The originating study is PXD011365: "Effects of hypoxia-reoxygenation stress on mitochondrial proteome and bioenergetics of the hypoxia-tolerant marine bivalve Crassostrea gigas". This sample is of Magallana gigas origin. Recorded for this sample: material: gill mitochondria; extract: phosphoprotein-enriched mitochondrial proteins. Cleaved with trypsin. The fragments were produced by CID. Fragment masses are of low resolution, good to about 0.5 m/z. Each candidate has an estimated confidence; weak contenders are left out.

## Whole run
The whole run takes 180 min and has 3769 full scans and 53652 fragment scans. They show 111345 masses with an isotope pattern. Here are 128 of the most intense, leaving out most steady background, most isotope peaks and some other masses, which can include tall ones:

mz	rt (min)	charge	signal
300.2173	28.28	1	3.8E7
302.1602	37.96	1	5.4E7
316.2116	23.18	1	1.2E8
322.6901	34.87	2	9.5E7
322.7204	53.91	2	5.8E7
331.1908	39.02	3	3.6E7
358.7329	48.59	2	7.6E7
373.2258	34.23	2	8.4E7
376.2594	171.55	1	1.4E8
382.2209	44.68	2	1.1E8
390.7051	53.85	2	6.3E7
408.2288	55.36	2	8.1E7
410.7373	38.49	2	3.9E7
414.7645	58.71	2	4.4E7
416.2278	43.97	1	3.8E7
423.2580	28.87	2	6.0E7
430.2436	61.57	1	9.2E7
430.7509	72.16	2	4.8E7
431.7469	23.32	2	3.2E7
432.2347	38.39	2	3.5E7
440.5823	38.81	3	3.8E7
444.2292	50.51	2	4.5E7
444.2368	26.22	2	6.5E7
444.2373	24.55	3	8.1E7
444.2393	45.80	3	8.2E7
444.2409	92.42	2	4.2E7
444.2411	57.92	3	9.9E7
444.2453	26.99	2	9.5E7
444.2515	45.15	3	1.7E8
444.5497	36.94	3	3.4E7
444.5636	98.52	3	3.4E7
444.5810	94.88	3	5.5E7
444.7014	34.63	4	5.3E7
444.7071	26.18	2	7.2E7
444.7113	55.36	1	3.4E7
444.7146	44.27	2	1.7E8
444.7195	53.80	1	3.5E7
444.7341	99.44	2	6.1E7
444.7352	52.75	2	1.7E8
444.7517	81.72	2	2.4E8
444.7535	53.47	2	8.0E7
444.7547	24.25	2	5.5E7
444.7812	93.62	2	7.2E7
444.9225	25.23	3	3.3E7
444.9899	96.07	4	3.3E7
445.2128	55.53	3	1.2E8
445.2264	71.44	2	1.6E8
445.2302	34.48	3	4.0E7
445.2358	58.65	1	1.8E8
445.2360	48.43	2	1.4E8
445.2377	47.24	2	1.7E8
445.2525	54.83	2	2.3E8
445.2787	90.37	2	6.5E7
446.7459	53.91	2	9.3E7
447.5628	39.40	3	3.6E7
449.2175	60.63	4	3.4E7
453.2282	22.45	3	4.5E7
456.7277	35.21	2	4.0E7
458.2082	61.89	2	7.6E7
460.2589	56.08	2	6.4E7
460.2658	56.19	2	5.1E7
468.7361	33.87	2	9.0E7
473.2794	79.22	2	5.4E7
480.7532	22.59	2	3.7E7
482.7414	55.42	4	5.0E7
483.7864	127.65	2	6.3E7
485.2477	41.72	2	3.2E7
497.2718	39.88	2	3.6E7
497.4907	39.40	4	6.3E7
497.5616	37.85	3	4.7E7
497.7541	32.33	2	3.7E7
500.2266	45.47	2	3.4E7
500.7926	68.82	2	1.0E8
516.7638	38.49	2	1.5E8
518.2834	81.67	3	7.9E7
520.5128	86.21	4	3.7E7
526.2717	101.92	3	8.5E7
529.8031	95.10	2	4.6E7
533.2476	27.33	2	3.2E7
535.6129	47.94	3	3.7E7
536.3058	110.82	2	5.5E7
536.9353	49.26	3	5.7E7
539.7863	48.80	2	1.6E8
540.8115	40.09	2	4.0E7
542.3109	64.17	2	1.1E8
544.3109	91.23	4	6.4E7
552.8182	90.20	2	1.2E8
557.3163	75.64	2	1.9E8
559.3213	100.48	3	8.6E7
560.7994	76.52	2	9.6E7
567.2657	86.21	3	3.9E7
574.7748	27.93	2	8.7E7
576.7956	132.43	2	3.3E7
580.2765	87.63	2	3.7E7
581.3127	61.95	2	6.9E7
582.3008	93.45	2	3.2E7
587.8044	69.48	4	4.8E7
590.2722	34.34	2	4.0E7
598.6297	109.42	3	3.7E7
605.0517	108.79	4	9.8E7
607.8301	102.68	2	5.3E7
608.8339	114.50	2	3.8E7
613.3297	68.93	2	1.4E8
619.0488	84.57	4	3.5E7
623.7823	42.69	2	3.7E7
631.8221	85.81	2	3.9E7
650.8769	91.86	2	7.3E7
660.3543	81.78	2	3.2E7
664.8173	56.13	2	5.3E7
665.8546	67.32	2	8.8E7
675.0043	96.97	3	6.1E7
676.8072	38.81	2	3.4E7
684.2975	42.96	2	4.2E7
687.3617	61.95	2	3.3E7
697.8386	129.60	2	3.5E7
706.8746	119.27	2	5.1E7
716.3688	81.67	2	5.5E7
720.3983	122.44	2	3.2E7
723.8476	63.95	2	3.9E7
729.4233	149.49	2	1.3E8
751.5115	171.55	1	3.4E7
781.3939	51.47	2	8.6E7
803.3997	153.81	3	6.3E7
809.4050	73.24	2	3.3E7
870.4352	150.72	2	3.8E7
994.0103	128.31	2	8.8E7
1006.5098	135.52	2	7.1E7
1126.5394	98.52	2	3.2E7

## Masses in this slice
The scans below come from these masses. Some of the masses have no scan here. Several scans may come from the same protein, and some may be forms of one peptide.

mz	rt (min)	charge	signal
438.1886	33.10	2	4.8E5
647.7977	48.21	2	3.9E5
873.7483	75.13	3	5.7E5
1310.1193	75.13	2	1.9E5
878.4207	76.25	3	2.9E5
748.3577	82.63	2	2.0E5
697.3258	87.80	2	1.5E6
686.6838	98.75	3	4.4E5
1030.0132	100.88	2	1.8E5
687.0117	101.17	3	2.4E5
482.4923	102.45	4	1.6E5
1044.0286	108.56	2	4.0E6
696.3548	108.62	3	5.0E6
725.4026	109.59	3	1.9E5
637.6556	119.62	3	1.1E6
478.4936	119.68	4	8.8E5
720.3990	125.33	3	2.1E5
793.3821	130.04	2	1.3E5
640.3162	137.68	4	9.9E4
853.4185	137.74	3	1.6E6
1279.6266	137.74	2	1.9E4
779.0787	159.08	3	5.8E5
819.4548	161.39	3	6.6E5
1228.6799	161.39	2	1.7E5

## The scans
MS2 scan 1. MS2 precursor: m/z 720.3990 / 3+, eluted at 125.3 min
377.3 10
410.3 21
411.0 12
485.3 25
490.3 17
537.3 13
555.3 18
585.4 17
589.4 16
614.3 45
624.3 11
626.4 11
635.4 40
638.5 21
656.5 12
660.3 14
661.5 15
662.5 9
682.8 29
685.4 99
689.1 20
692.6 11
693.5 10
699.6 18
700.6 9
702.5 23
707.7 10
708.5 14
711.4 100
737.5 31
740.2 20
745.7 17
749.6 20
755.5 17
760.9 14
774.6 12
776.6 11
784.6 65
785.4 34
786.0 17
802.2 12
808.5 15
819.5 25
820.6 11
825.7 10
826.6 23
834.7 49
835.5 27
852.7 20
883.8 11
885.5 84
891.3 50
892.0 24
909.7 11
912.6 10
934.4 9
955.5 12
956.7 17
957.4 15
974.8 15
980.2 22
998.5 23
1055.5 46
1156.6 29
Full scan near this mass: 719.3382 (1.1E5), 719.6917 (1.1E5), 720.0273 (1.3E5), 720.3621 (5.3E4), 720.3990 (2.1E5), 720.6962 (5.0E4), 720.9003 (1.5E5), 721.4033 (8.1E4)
Identified fragments:
585.4,y5
819.5,y7
934.4,y8
909.7,y17(2+)
1055.5,b10
820.6,y7+i
Sequences that fit:
1. LPMLTIISN[Deamidated]AGLDPHPIVEK: 70%
2. none of these: 30%

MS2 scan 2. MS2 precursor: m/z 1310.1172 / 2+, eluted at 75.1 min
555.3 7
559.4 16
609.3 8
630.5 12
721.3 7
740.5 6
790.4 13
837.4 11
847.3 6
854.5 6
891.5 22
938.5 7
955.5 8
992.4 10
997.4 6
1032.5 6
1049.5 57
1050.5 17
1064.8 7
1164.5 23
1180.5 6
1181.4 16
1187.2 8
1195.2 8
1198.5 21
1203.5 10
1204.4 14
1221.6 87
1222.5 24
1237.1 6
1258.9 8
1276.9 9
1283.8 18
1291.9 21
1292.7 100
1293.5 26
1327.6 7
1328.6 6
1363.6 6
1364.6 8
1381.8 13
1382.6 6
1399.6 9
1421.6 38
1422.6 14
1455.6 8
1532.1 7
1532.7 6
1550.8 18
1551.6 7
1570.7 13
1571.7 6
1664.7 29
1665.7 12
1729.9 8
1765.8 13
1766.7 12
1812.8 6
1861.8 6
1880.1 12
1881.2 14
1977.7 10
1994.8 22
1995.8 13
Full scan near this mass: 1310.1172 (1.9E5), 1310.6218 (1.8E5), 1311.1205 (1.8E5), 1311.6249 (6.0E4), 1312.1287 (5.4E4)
Identified fragments:
559.4,y5
630.5,y6
790.4,y7
891.5,y8
992.4,y9
1049.5,y10
1164.5,y11
1221.6,y12
1292.7,y13
1421.6,y14
1550.8,y15
1664.7,y16
1765.8,y17
997.4,y19(2+)
1204.4,y23(2+)
555.3,b5
740.5,b7
854.5,b8
955.5,b9
1198.5,b11
1327.6,b12
1455.6,b14
1570.7,b15
1032.5,y10-17
1532.7,y15-18
1861.8,y18-18
1195.2,y23-18(2+)
609.3,b6-17
837.4,b8-17
938.5,b9-17
1180.5,b11-18
1181.4,b11-17
1812.8,b18-17
1050.5,y10+i
1222.5,y12+i
1293.5,y13+i
1328.6,b12+i
1422.6,y14+i
1551.6,y15+i
1571.7,b15+i
1665.7,y16+i
1766.7,y17+i
Sequences that fit:
1. LVQDVANNTNEEAGDGTTC[Carbamidomethyl]ATVLAR: 99%

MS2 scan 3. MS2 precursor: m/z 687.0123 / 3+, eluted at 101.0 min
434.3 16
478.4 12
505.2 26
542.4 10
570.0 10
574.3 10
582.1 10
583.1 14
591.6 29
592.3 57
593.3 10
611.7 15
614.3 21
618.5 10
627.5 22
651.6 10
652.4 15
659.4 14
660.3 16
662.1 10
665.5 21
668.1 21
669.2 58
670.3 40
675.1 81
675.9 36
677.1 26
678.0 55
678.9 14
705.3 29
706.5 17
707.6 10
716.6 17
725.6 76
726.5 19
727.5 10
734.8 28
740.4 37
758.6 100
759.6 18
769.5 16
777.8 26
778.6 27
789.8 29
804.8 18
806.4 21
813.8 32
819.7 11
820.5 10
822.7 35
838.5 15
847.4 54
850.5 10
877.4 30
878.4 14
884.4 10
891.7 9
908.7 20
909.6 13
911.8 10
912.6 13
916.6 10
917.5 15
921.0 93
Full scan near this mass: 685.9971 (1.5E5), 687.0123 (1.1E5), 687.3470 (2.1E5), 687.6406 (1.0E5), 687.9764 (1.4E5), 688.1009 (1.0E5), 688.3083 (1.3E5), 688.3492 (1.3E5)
Identified fragments:
434.3,y4
505.2,y5
592.3,y6
705.3,y7
806.4,y8
877.4,y9
822.7,y16(2+)
916.6,y18(2+)
884.4,b8
542.4,b10(2+)
627.5,b12(2+)
678.0,b13(2+)
813.8,b16(2+)
725.6,b14-18(2+)
593.3,y6+i
706.5,y7+i
878.4,y9+i
Sequences that fit:
1. QVSTPEEIAQVATISAN[Deamidated]GDK: 85%
2. none of these: 15%

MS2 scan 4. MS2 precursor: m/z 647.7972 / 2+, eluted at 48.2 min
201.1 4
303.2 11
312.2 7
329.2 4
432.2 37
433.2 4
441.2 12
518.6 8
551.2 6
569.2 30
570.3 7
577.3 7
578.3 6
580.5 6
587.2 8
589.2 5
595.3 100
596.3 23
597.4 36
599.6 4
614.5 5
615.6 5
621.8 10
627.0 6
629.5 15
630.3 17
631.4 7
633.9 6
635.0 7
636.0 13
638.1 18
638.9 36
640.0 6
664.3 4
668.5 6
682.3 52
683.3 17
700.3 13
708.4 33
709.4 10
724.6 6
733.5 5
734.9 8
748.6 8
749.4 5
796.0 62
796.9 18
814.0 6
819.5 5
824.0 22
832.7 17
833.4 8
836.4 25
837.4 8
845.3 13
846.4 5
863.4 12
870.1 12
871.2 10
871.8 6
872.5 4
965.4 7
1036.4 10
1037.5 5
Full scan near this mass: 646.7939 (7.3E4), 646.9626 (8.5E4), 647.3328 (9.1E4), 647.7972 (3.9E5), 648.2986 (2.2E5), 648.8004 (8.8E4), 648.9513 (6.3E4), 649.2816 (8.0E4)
Identified fragments:
303.2,y2
432.2,y3
595.3,y4
708.4,y5
836.4,y6
965.4,y7
1036.4,y8
587.2,b5
700.3,b6
863.4,b7
577.3,y4-18
819.5,y6-17
312.2,b3-18
441.2,b4-18
569.2,b5-18
682.3,b6-18
845.3,b7-18
638.9,precursor-18(2+)
433.2,y3+i
596.3,y4+i
709.4,y5+i
837.4,y6+i
1037.5,y8+i
Sequences that fit:
1. EEAEQIYEQR: 99%

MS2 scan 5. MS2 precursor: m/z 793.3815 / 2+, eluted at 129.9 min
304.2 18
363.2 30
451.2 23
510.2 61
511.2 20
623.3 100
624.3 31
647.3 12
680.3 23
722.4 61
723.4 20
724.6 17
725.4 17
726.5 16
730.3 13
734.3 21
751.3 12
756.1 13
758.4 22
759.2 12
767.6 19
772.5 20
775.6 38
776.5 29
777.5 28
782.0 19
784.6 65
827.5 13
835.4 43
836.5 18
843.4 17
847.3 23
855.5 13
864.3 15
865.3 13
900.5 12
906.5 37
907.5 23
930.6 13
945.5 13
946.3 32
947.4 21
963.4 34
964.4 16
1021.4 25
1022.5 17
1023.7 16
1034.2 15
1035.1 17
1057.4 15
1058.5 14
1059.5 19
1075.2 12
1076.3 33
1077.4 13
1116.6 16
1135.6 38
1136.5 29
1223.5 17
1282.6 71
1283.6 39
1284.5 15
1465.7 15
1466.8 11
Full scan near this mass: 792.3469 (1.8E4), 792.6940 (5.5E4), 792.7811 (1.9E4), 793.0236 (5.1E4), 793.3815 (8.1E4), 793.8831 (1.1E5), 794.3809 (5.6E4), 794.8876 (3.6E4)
Identified fragments:
363.2,y3
510.2,y4
623.3,y5
722.4,y6
835.4,y7
906.5,y8
1021.4,y9
1135.6,y10
1282.6,y11
304.2,b2
451.2,b3
680.3,b5
751.3,b6
864.3,b7
963.4,b8
1223.5,b10
734.3,b6-17
847.3,b7-17
946.3,b8-17
1059.5,b9-17
784.6,precursor-18(2+)
511.2,y4+i
624.3,y5+i
723.4,y6+i
836.5,y7+i
907.5,y8+i
947.4,b8-17+i
964.4,b8+i
1022.5,y9+i
1136.5,y10+i
1283.6,y11+i
Sequences that fit:
1. C[Carbamidomethyl]E[Methyl]FNDALVLFSEK: 90%

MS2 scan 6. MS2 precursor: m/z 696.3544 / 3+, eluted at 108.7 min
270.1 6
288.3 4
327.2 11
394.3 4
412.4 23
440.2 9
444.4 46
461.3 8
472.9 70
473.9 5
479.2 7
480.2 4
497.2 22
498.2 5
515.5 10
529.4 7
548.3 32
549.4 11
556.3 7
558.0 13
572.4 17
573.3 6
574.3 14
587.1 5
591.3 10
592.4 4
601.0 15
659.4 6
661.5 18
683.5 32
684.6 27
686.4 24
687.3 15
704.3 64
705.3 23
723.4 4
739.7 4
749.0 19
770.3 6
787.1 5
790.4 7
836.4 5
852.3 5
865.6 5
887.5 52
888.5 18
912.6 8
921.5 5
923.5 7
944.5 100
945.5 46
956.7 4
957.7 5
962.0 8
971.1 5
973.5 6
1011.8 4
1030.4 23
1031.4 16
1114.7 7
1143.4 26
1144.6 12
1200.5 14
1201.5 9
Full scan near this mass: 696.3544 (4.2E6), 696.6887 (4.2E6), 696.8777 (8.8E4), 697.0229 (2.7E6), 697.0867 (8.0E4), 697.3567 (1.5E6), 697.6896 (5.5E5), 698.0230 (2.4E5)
Identified fragments:
461.3,y4
548.3,y5
790.4,y7
887.5,y8
444.4,y8(2+)
944.5,y9
472.9,y9(2+)
529.4,y10(2+)
1114.7,y11
558.0,y11(2+)
749.0,y15(2+)
591.3,b5
704.3,b6
973.5,b9
1030.4,b10
515.5,b10(2+)
1143.4,b11
572.4,b11(2+)
1200.5,b12
601.0,b12(2+)
770.3,b15(2+)
921.5,b18(2+)
683.5,y14-18(2+)
574.3,b5-17
912.6,b18-18(2+)
962.0,b19-18(2+)
549.4,y5+i
592.4,b5+i
705.3,b6+i
888.5,y8+i
945.5,y9+i
1031.4,b10+i
1144.6,b11+i
1201.5,b12+i
Sequences that fit:
1. QMVTMIPGDGIGPEISQSVK: 99%

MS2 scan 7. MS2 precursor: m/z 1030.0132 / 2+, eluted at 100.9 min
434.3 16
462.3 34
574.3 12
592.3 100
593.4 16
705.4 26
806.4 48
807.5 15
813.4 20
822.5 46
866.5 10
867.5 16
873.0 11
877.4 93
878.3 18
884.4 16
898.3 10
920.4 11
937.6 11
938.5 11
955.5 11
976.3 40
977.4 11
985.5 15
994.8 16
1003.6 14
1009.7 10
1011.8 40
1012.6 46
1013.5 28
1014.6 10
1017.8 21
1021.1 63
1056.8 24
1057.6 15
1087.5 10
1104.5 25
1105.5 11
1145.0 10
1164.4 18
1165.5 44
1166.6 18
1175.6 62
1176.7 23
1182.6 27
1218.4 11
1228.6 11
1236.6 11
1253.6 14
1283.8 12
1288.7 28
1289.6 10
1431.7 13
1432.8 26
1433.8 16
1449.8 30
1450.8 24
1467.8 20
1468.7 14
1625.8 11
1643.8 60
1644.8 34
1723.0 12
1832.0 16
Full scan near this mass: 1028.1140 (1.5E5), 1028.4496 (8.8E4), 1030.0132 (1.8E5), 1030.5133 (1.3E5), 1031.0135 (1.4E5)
Same neutral mass as scan 3, in a different charge state and at about the same time. The peaks in common include that scan's b8, y4, y6, y7, y8, y9 and y16(2+).
Identified fragments:
434.3,y4
592.3,y6
705.4,y7
806.4,y8
877.4,y9
976.3,y10
1104.5,y11
1175.6,y12
1288.7,y13
1643.8,y16
822.5,y16(2+)
873.0,y17(2+)
1832.0,y18
884.4,b8
955.5,b9
1182.6,b11
1253.6,b12
1467.8,b14
1625.8,b16
574.3,y6-18
866.5,b8-18
867.5,b8-17
937.6,b9-18
938.5,b9-17
1236.6,b12-17
1449.8,b14-18
1021.1,precursor-18(2+)
593.4,y6+i
807.5,y8+i
878.3,y9+i
977.4,y10+i
1105.5,y11+i
1176.7,y12+i
1289.6,y13+i
1450.8,b14-18+i
1468.7,b14+i
1644.8,y16+i
Sequences that fit:
1. QVSTPEEIAQVATISAN[Deamidated]GDK: 95%

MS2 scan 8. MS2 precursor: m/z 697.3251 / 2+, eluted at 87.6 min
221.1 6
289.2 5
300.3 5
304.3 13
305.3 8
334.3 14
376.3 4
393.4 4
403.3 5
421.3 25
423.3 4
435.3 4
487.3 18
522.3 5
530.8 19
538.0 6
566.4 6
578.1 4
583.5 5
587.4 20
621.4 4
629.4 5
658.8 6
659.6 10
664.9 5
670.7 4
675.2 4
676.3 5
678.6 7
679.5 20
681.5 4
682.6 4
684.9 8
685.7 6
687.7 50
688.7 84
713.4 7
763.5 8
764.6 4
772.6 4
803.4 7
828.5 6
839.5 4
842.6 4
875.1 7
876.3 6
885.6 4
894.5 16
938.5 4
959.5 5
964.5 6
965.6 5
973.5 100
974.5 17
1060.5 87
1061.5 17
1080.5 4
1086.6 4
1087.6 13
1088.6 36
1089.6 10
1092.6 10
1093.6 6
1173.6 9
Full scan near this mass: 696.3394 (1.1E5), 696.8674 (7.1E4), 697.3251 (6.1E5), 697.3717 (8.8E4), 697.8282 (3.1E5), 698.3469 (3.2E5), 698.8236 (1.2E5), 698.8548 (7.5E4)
Identified fragments:
435.3,y4
566.4,y5
713.4,y6
973.5,y8
487.3,y8(2+)
1060.5,y9
530.8,y9(2+)
1173.6,y10
587.4,y10(2+)
221.1,b2
334.3,b3
421.3,b4
681.5,b6
828.5,b7
959.5,b8
304.3,y3-17
403.3,b4-18
688.7,precursor-18(2+)
974.5,y8+i
1061.5,y9+i
Sequences that fit:
1. GYISPYFMNSSK: 99%

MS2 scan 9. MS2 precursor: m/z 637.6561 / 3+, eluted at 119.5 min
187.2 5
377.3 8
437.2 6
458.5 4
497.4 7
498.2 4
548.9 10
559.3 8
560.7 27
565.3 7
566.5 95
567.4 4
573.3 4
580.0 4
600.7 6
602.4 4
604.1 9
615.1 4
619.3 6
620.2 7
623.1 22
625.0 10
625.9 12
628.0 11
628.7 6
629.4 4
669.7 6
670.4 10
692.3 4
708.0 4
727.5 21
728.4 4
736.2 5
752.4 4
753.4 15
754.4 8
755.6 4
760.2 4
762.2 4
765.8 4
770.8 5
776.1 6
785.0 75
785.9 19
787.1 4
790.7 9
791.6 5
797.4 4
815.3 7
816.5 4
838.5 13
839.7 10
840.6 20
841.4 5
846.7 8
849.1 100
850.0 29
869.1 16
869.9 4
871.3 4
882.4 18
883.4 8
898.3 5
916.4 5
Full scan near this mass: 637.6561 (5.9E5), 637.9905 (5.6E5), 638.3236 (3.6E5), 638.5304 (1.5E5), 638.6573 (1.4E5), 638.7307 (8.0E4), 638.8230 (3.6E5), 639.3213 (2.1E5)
Identified fragments:
437.2,y3
565.3,y4
753.4,y6
882.4,y7
548.9,y9(2+)
727.5,y12(2+)
785.0,y13(2+)
849.1,y14(2+)
566.5,y14(3+)
573.3,b5
815.3,b7
916.4,b8
869.1,b15(2+)
797.4,b7-18
187.2,a2
604.1,y15(3+) or y10-18(2+)
754.4,y6+i
816.5,b7+i
883.4,y7+i
Sequences that fit:
1. TLKDDLETIEGMKFDR: 99%

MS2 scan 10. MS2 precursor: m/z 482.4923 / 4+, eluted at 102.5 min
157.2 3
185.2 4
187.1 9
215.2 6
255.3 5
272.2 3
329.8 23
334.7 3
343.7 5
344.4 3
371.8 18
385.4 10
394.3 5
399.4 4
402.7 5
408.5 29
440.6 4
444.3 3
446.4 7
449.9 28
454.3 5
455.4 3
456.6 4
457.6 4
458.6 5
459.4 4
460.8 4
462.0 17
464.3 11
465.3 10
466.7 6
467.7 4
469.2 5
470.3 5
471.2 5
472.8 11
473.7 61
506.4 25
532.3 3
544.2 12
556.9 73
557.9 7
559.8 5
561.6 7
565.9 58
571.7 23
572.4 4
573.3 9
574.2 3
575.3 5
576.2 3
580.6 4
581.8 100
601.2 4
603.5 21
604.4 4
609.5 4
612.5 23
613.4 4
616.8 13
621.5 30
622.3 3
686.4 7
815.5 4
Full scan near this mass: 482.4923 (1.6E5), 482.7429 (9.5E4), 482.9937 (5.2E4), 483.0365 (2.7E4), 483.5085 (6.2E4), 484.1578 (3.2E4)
Compared with scan 9, the neutral mass is about 15.99 Da heavier. The peaks in common include scan 9's b5 and b7. Moved by the same mass, divided by the ion's charge: that scan's y9(2+) to 556.9.
Identified fragments:
385.4,y6(2+)
556.9,y9(2+)
371.8,y9(3+)
621.5,y10(2+)
215.2,b2
573.3,b5
686.4,b6
815.5,b7
408.5,b7(2+)
612.5,y10-18(2+)
187.1,a2
449.9,y7(2+) or b8-18(2+)
506.4,y8(2+) or b9-18(2+)
571.7,y14(3+) or b10-17(2+)
574.2,b5+i
Sequences that fit:
1. TLKDDLETIEGM[Oxidation]KFDR: 99%

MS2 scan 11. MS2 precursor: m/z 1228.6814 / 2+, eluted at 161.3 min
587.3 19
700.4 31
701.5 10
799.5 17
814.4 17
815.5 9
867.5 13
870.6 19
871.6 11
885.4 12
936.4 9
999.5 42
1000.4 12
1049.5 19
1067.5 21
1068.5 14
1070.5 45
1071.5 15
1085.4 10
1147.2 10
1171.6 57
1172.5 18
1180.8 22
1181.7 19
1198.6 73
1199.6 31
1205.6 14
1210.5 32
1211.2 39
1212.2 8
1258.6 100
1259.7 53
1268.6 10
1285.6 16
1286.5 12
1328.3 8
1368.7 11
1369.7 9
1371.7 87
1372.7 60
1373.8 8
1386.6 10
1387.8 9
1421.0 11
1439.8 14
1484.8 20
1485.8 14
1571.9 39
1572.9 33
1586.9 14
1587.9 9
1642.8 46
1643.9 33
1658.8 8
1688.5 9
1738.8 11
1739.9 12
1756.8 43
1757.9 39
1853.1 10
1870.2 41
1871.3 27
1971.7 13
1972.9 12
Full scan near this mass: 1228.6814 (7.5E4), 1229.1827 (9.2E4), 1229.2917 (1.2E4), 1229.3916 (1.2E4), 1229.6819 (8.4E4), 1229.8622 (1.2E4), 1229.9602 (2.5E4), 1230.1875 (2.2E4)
Identified fragments:
587.3,y5
700.4,y6
799.5,y7
870.6,y8
999.5,y9
1070.5,y10
1171.6,y11
1258.6,y12
1371.7,y13
1484.8,y14
1571.9,y15
1642.8,y16
814.4,b9
885.4,b10
1085.4,b12
1198.6,b13
1285.6,b14
1386.6,b15
1586.9,b17
1756.8,b19
867.5,b10-18
1067.5,b12-18
1368.7,b15-18
1738.8,b19-18
701.5,y6+i
815.5,b9+i
1000.4,y9+i
1068.5,b12-18+i
1071.5,y10+i
1172.5,y11+i
1199.6,b13+i
1259.7,y12+i
1286.5,b14+i
1369.7,b15-18+i
1372.7,y13+i
1387.8,b15+i
1485.8,y14+i
1572.9,y15+i
1587.9,b17+i
1643.9,y16+i
1739.9,b19-18+i
1757.9,b19+i
Sequences that fit:
1. TAIVDASGVASLLSTAEAVITEIPK: 99%

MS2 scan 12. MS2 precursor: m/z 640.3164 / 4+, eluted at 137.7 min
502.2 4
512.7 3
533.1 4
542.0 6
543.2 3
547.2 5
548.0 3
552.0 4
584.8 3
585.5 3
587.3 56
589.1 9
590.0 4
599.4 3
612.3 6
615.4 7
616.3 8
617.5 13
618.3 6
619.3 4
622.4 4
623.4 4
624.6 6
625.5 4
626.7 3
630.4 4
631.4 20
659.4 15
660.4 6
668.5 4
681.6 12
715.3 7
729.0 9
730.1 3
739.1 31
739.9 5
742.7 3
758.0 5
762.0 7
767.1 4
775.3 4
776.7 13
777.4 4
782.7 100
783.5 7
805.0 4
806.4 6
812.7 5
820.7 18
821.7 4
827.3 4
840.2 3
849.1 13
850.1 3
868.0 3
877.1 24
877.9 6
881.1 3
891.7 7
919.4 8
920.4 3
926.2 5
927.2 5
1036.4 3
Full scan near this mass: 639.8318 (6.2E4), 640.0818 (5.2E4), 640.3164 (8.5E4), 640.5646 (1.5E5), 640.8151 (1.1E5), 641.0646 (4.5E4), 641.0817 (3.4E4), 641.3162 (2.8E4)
Identified fragments:
659.4,y6
806.4,y7
681.6,y12(2+)
739.1,y13(2+)
849.1,y15(2+)
782.7,y21(3+)
543.2,b5
715.3,b7
919.4,b9
877.1,b16(2+)
820.7,y14(2+) or y22(3+)
660.4,y6+i
920.4,b9+i
Sequences that fit:
1. VISNEGDFGYDALKNEFGNLVEK: 99%

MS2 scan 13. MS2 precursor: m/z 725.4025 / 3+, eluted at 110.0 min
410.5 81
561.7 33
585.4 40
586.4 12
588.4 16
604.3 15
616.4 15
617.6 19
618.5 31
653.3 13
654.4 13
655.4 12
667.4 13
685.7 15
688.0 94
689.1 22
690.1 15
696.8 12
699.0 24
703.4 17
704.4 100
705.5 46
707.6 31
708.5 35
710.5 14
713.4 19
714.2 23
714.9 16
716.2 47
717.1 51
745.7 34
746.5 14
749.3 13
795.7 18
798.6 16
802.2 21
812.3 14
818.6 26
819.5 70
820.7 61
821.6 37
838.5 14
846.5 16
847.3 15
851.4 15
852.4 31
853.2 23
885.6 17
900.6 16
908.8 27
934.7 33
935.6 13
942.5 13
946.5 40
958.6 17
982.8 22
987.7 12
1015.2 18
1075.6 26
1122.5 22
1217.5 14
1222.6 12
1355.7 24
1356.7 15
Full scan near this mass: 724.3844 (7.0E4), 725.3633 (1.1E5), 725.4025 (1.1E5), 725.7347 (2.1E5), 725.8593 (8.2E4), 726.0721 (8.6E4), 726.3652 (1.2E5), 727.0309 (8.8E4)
Identified fragments:
585.4,y5
819.5,y7
410.5,y7(2+)
934.7,y8
588.4,y11(2+)
745.7,y14(2+)
802.2,y15(2+)
852.4,y16(2+)
982.8,y18(2+)
688.0,y19(3+)
798.6,b7
885.6,b8
1355.7,b13
795.7,b15(2+)
667.4,b6-18
586.4,y5+i
935.6,y8+i
1356.7,b13+i
Sequences that fit:
1. LPM[Oxidation]LTIISNAGLDPHPIVEK: 99%

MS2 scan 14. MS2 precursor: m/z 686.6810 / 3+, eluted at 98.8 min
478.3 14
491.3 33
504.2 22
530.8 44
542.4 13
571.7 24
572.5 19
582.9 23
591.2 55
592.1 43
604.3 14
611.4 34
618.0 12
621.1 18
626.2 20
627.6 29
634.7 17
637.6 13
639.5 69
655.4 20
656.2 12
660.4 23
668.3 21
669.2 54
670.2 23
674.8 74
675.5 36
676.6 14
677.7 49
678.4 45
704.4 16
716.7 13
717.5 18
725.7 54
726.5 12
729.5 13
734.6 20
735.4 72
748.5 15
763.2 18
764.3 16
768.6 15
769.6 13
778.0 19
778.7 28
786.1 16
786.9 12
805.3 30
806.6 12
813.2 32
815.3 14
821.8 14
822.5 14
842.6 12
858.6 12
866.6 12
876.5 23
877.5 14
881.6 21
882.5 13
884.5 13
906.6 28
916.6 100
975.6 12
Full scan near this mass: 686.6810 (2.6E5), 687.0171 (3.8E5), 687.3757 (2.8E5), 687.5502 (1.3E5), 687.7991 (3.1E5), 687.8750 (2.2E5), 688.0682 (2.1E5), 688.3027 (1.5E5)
Compared with scan 3, the neutral mass is about 0.99 Da lighter. The peaks in common include scan 3's b8, b10(2+), b12(2+) and b13(2+).
Identified fragments:
504.2,y5
591.2,y6
704.4,y7
805.3,y8
876.5,y9
975.6,y10
821.8,y16(2+)
884.5,b8
542.4,b10(2+)
627.6,b12(2+)
677.7,b13(2+)
734.6,b14(2+)
778.0,b15(2+)
877.5,y9+i
Sequences that fit:
1. QVSTPEEIAQVATISANGDK: 90%

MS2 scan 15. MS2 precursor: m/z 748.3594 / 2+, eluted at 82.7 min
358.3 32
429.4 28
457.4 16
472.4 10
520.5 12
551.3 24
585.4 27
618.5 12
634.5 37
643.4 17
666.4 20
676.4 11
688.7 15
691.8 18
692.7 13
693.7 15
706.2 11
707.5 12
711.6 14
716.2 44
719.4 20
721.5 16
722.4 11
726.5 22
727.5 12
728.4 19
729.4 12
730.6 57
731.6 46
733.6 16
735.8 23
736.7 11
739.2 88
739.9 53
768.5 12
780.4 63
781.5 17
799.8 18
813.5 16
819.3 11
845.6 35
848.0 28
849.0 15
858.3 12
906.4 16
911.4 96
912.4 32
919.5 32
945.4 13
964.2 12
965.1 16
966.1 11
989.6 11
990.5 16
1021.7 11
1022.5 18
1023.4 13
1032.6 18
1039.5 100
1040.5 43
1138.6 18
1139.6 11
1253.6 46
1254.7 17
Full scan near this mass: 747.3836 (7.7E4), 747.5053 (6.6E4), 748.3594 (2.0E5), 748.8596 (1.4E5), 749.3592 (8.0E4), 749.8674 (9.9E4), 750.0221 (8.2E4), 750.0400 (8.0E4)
Identified fragments:
551.3,y5
666.4,y6
780.4,y7
911.4,y8
1039.5,y9
520.5,y9(2+)
1138.6,y10
1253.6,y11
691.8,y12(2+)
358.3,b3
457.4,b4
585.4,b5
716.2,b6
945.4,b8
1022.5,y9-17
813.5,b7-17
429.4,a4
739.2,precursor-18(2+)
781.5,y7+i
912.4,y8+i
1023.4,y9-17+i
1040.5,y9+i
1139.6,y10+i
1254.7,y11+i
Sequences that fit:
1. LEDVQMNDFGTVK: 99%

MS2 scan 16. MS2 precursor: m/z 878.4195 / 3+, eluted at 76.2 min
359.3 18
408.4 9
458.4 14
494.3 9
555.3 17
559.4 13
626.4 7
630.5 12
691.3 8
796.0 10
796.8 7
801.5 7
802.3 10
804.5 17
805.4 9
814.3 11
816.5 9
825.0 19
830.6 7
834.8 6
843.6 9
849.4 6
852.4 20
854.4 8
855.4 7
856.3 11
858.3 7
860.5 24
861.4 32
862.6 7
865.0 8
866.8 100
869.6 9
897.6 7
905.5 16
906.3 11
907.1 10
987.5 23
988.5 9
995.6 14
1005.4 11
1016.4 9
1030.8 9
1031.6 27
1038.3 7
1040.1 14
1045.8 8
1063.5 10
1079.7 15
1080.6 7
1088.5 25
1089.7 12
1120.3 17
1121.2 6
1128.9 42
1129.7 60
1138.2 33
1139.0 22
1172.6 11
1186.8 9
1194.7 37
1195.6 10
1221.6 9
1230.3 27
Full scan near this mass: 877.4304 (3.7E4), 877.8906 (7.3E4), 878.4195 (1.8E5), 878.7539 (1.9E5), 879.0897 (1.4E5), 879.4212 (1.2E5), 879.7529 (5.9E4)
Identified fragments:
359.3,y3
458.4,y4
559.4,y5
630.5,y6
804.5,y7
905.5,y8
1063.5,y10
1040.1,y20(2+)
555.3,b5
626.4,b6
854.4,b8
814.3,b16(2+)
865.0,b17(2+)
1038.3,b20(2+)
1088.5,b21(2+)
1138.2,b22(2+)
1194.7,b23(2+)
1230.3,b24(2+)
995.6,y19-18(2+)
1079.7,b21-18(2+)
1128.9,b22-18(2+)
805.4,y7+i
906.3,y8+i
Sequences that fit:
1. LVQDVANNTNEEAGDGTTC[Propionamide]ATVLAR: 40%
2. none of these: 60%

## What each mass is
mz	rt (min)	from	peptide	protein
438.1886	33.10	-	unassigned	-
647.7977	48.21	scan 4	EEAEQIYEQR	Leucine-rich repeat-containing protein 23 (K1RCL9)
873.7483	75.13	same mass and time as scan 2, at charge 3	LVQDVANNTNEEAGDGTTC[Carbamidomethyl]ATVLAR	Heat shock protein 60 (A0A8W8MC43)
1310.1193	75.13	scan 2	LVQDVANNTNEEAGDGTTC[Carbamidomethyl]ATVLAR	Heat shock protein 60 (A0A8W8MC43)
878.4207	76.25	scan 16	LVQDVANNTNEEAGDGTTC[Propionamide]ATVLAR (only a guess)	Heat shock protein 60 (A0A8W8MC43), if the peptide is right
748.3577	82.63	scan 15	LEDVQMNDFGTVK	Heat shock protein 60 (A0A8W8MC43)
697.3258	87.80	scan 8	GYISPYFMNSSK	Heat shock protein 60 (A0A8W8MC43)
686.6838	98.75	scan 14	QVSTPEEIAQVATISANGDK	Heat shock protein 60 (A0A8W8MC43)
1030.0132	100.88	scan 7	QVSTPEEIAQVATISAN[Deamidated]GDK	Heat shock protein 60 (A0A8W8MC43)
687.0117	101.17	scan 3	QVSTPEEIAQVATISAN[Deamidated]GDK	Heat shock protein 60 (A0A8W8MC43)
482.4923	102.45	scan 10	TLKDDLETIEGM[Oxidation]KFDR	Heat shock protein 60 (A0A8W8MC43)
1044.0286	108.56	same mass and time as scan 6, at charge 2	QMVTMIPGDGIGPEISQSVK	Isocitrate dehydrogenase [NAD] subunit, mitochondrial (A0A8W8HLL3)
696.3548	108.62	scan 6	QMVTMIPGDGIGPEISQSVK	Isocitrate dehydrogenase [NAD] subunit, mitochondrial (A0A8W8HLL3)
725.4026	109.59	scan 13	LPM[Oxidation]LTIISNAGLDPHPIVEK	Heat shock protein 60 (A0A8W8MC43)
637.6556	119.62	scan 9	TLKDDLETIEGMKFDR	Heat shock protein 60 (A0A8W8MC43)
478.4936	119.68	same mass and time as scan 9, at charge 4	TLKDDLETIEGMKFDR	Heat shock protein 60 (A0A8W8MC43)
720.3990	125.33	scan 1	LPMLTIISN[Deamidated]AGLDPHPIVEK (uncertain)	Heat shock protein 60 (A0A8W8MC43), if the peptide is right
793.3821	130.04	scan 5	C[Carbamidomethyl]E[Methyl]FNDALVLFSEK	Heat shock protein 60 (A0A8W8MC43)
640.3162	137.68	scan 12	VISNEGDFGYDALKNEFGNLVEK	Heat shock protein 60 (A0A8W8MC43)
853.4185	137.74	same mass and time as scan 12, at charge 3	VISNEGDFGYDALKNEFGNLVEK	Heat shock protein 60 (A0A8W8MC43)
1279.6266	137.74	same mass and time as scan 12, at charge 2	VISNEGDFGYDALKNEFGNLVEK	Heat shock protein 60 (A0A8W8MC43)
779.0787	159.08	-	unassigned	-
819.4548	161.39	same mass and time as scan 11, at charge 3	TAIVDASGVASLLSTAEAVITEIPK	Heat shock protein 60 (A0A8W8MC43)
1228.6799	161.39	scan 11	TAIVDASGVASLLSTAEAVITEIPK	Heat shock protein 60 (A0A8W8MC43)

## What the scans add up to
- Scans 2, 3, 5, 7, 8, 9, 10, 11, 12, 13, 14 and 15: 9 peptides of Heat shock protein 60 (A0A8W8MC43, Magallana gigas). These scans cover residues 94-118, 158-177, 203-230, 234-246, 331-343, 471-513 and 524-548 of its 570 residues. Scans 1 and 16 may belong here too.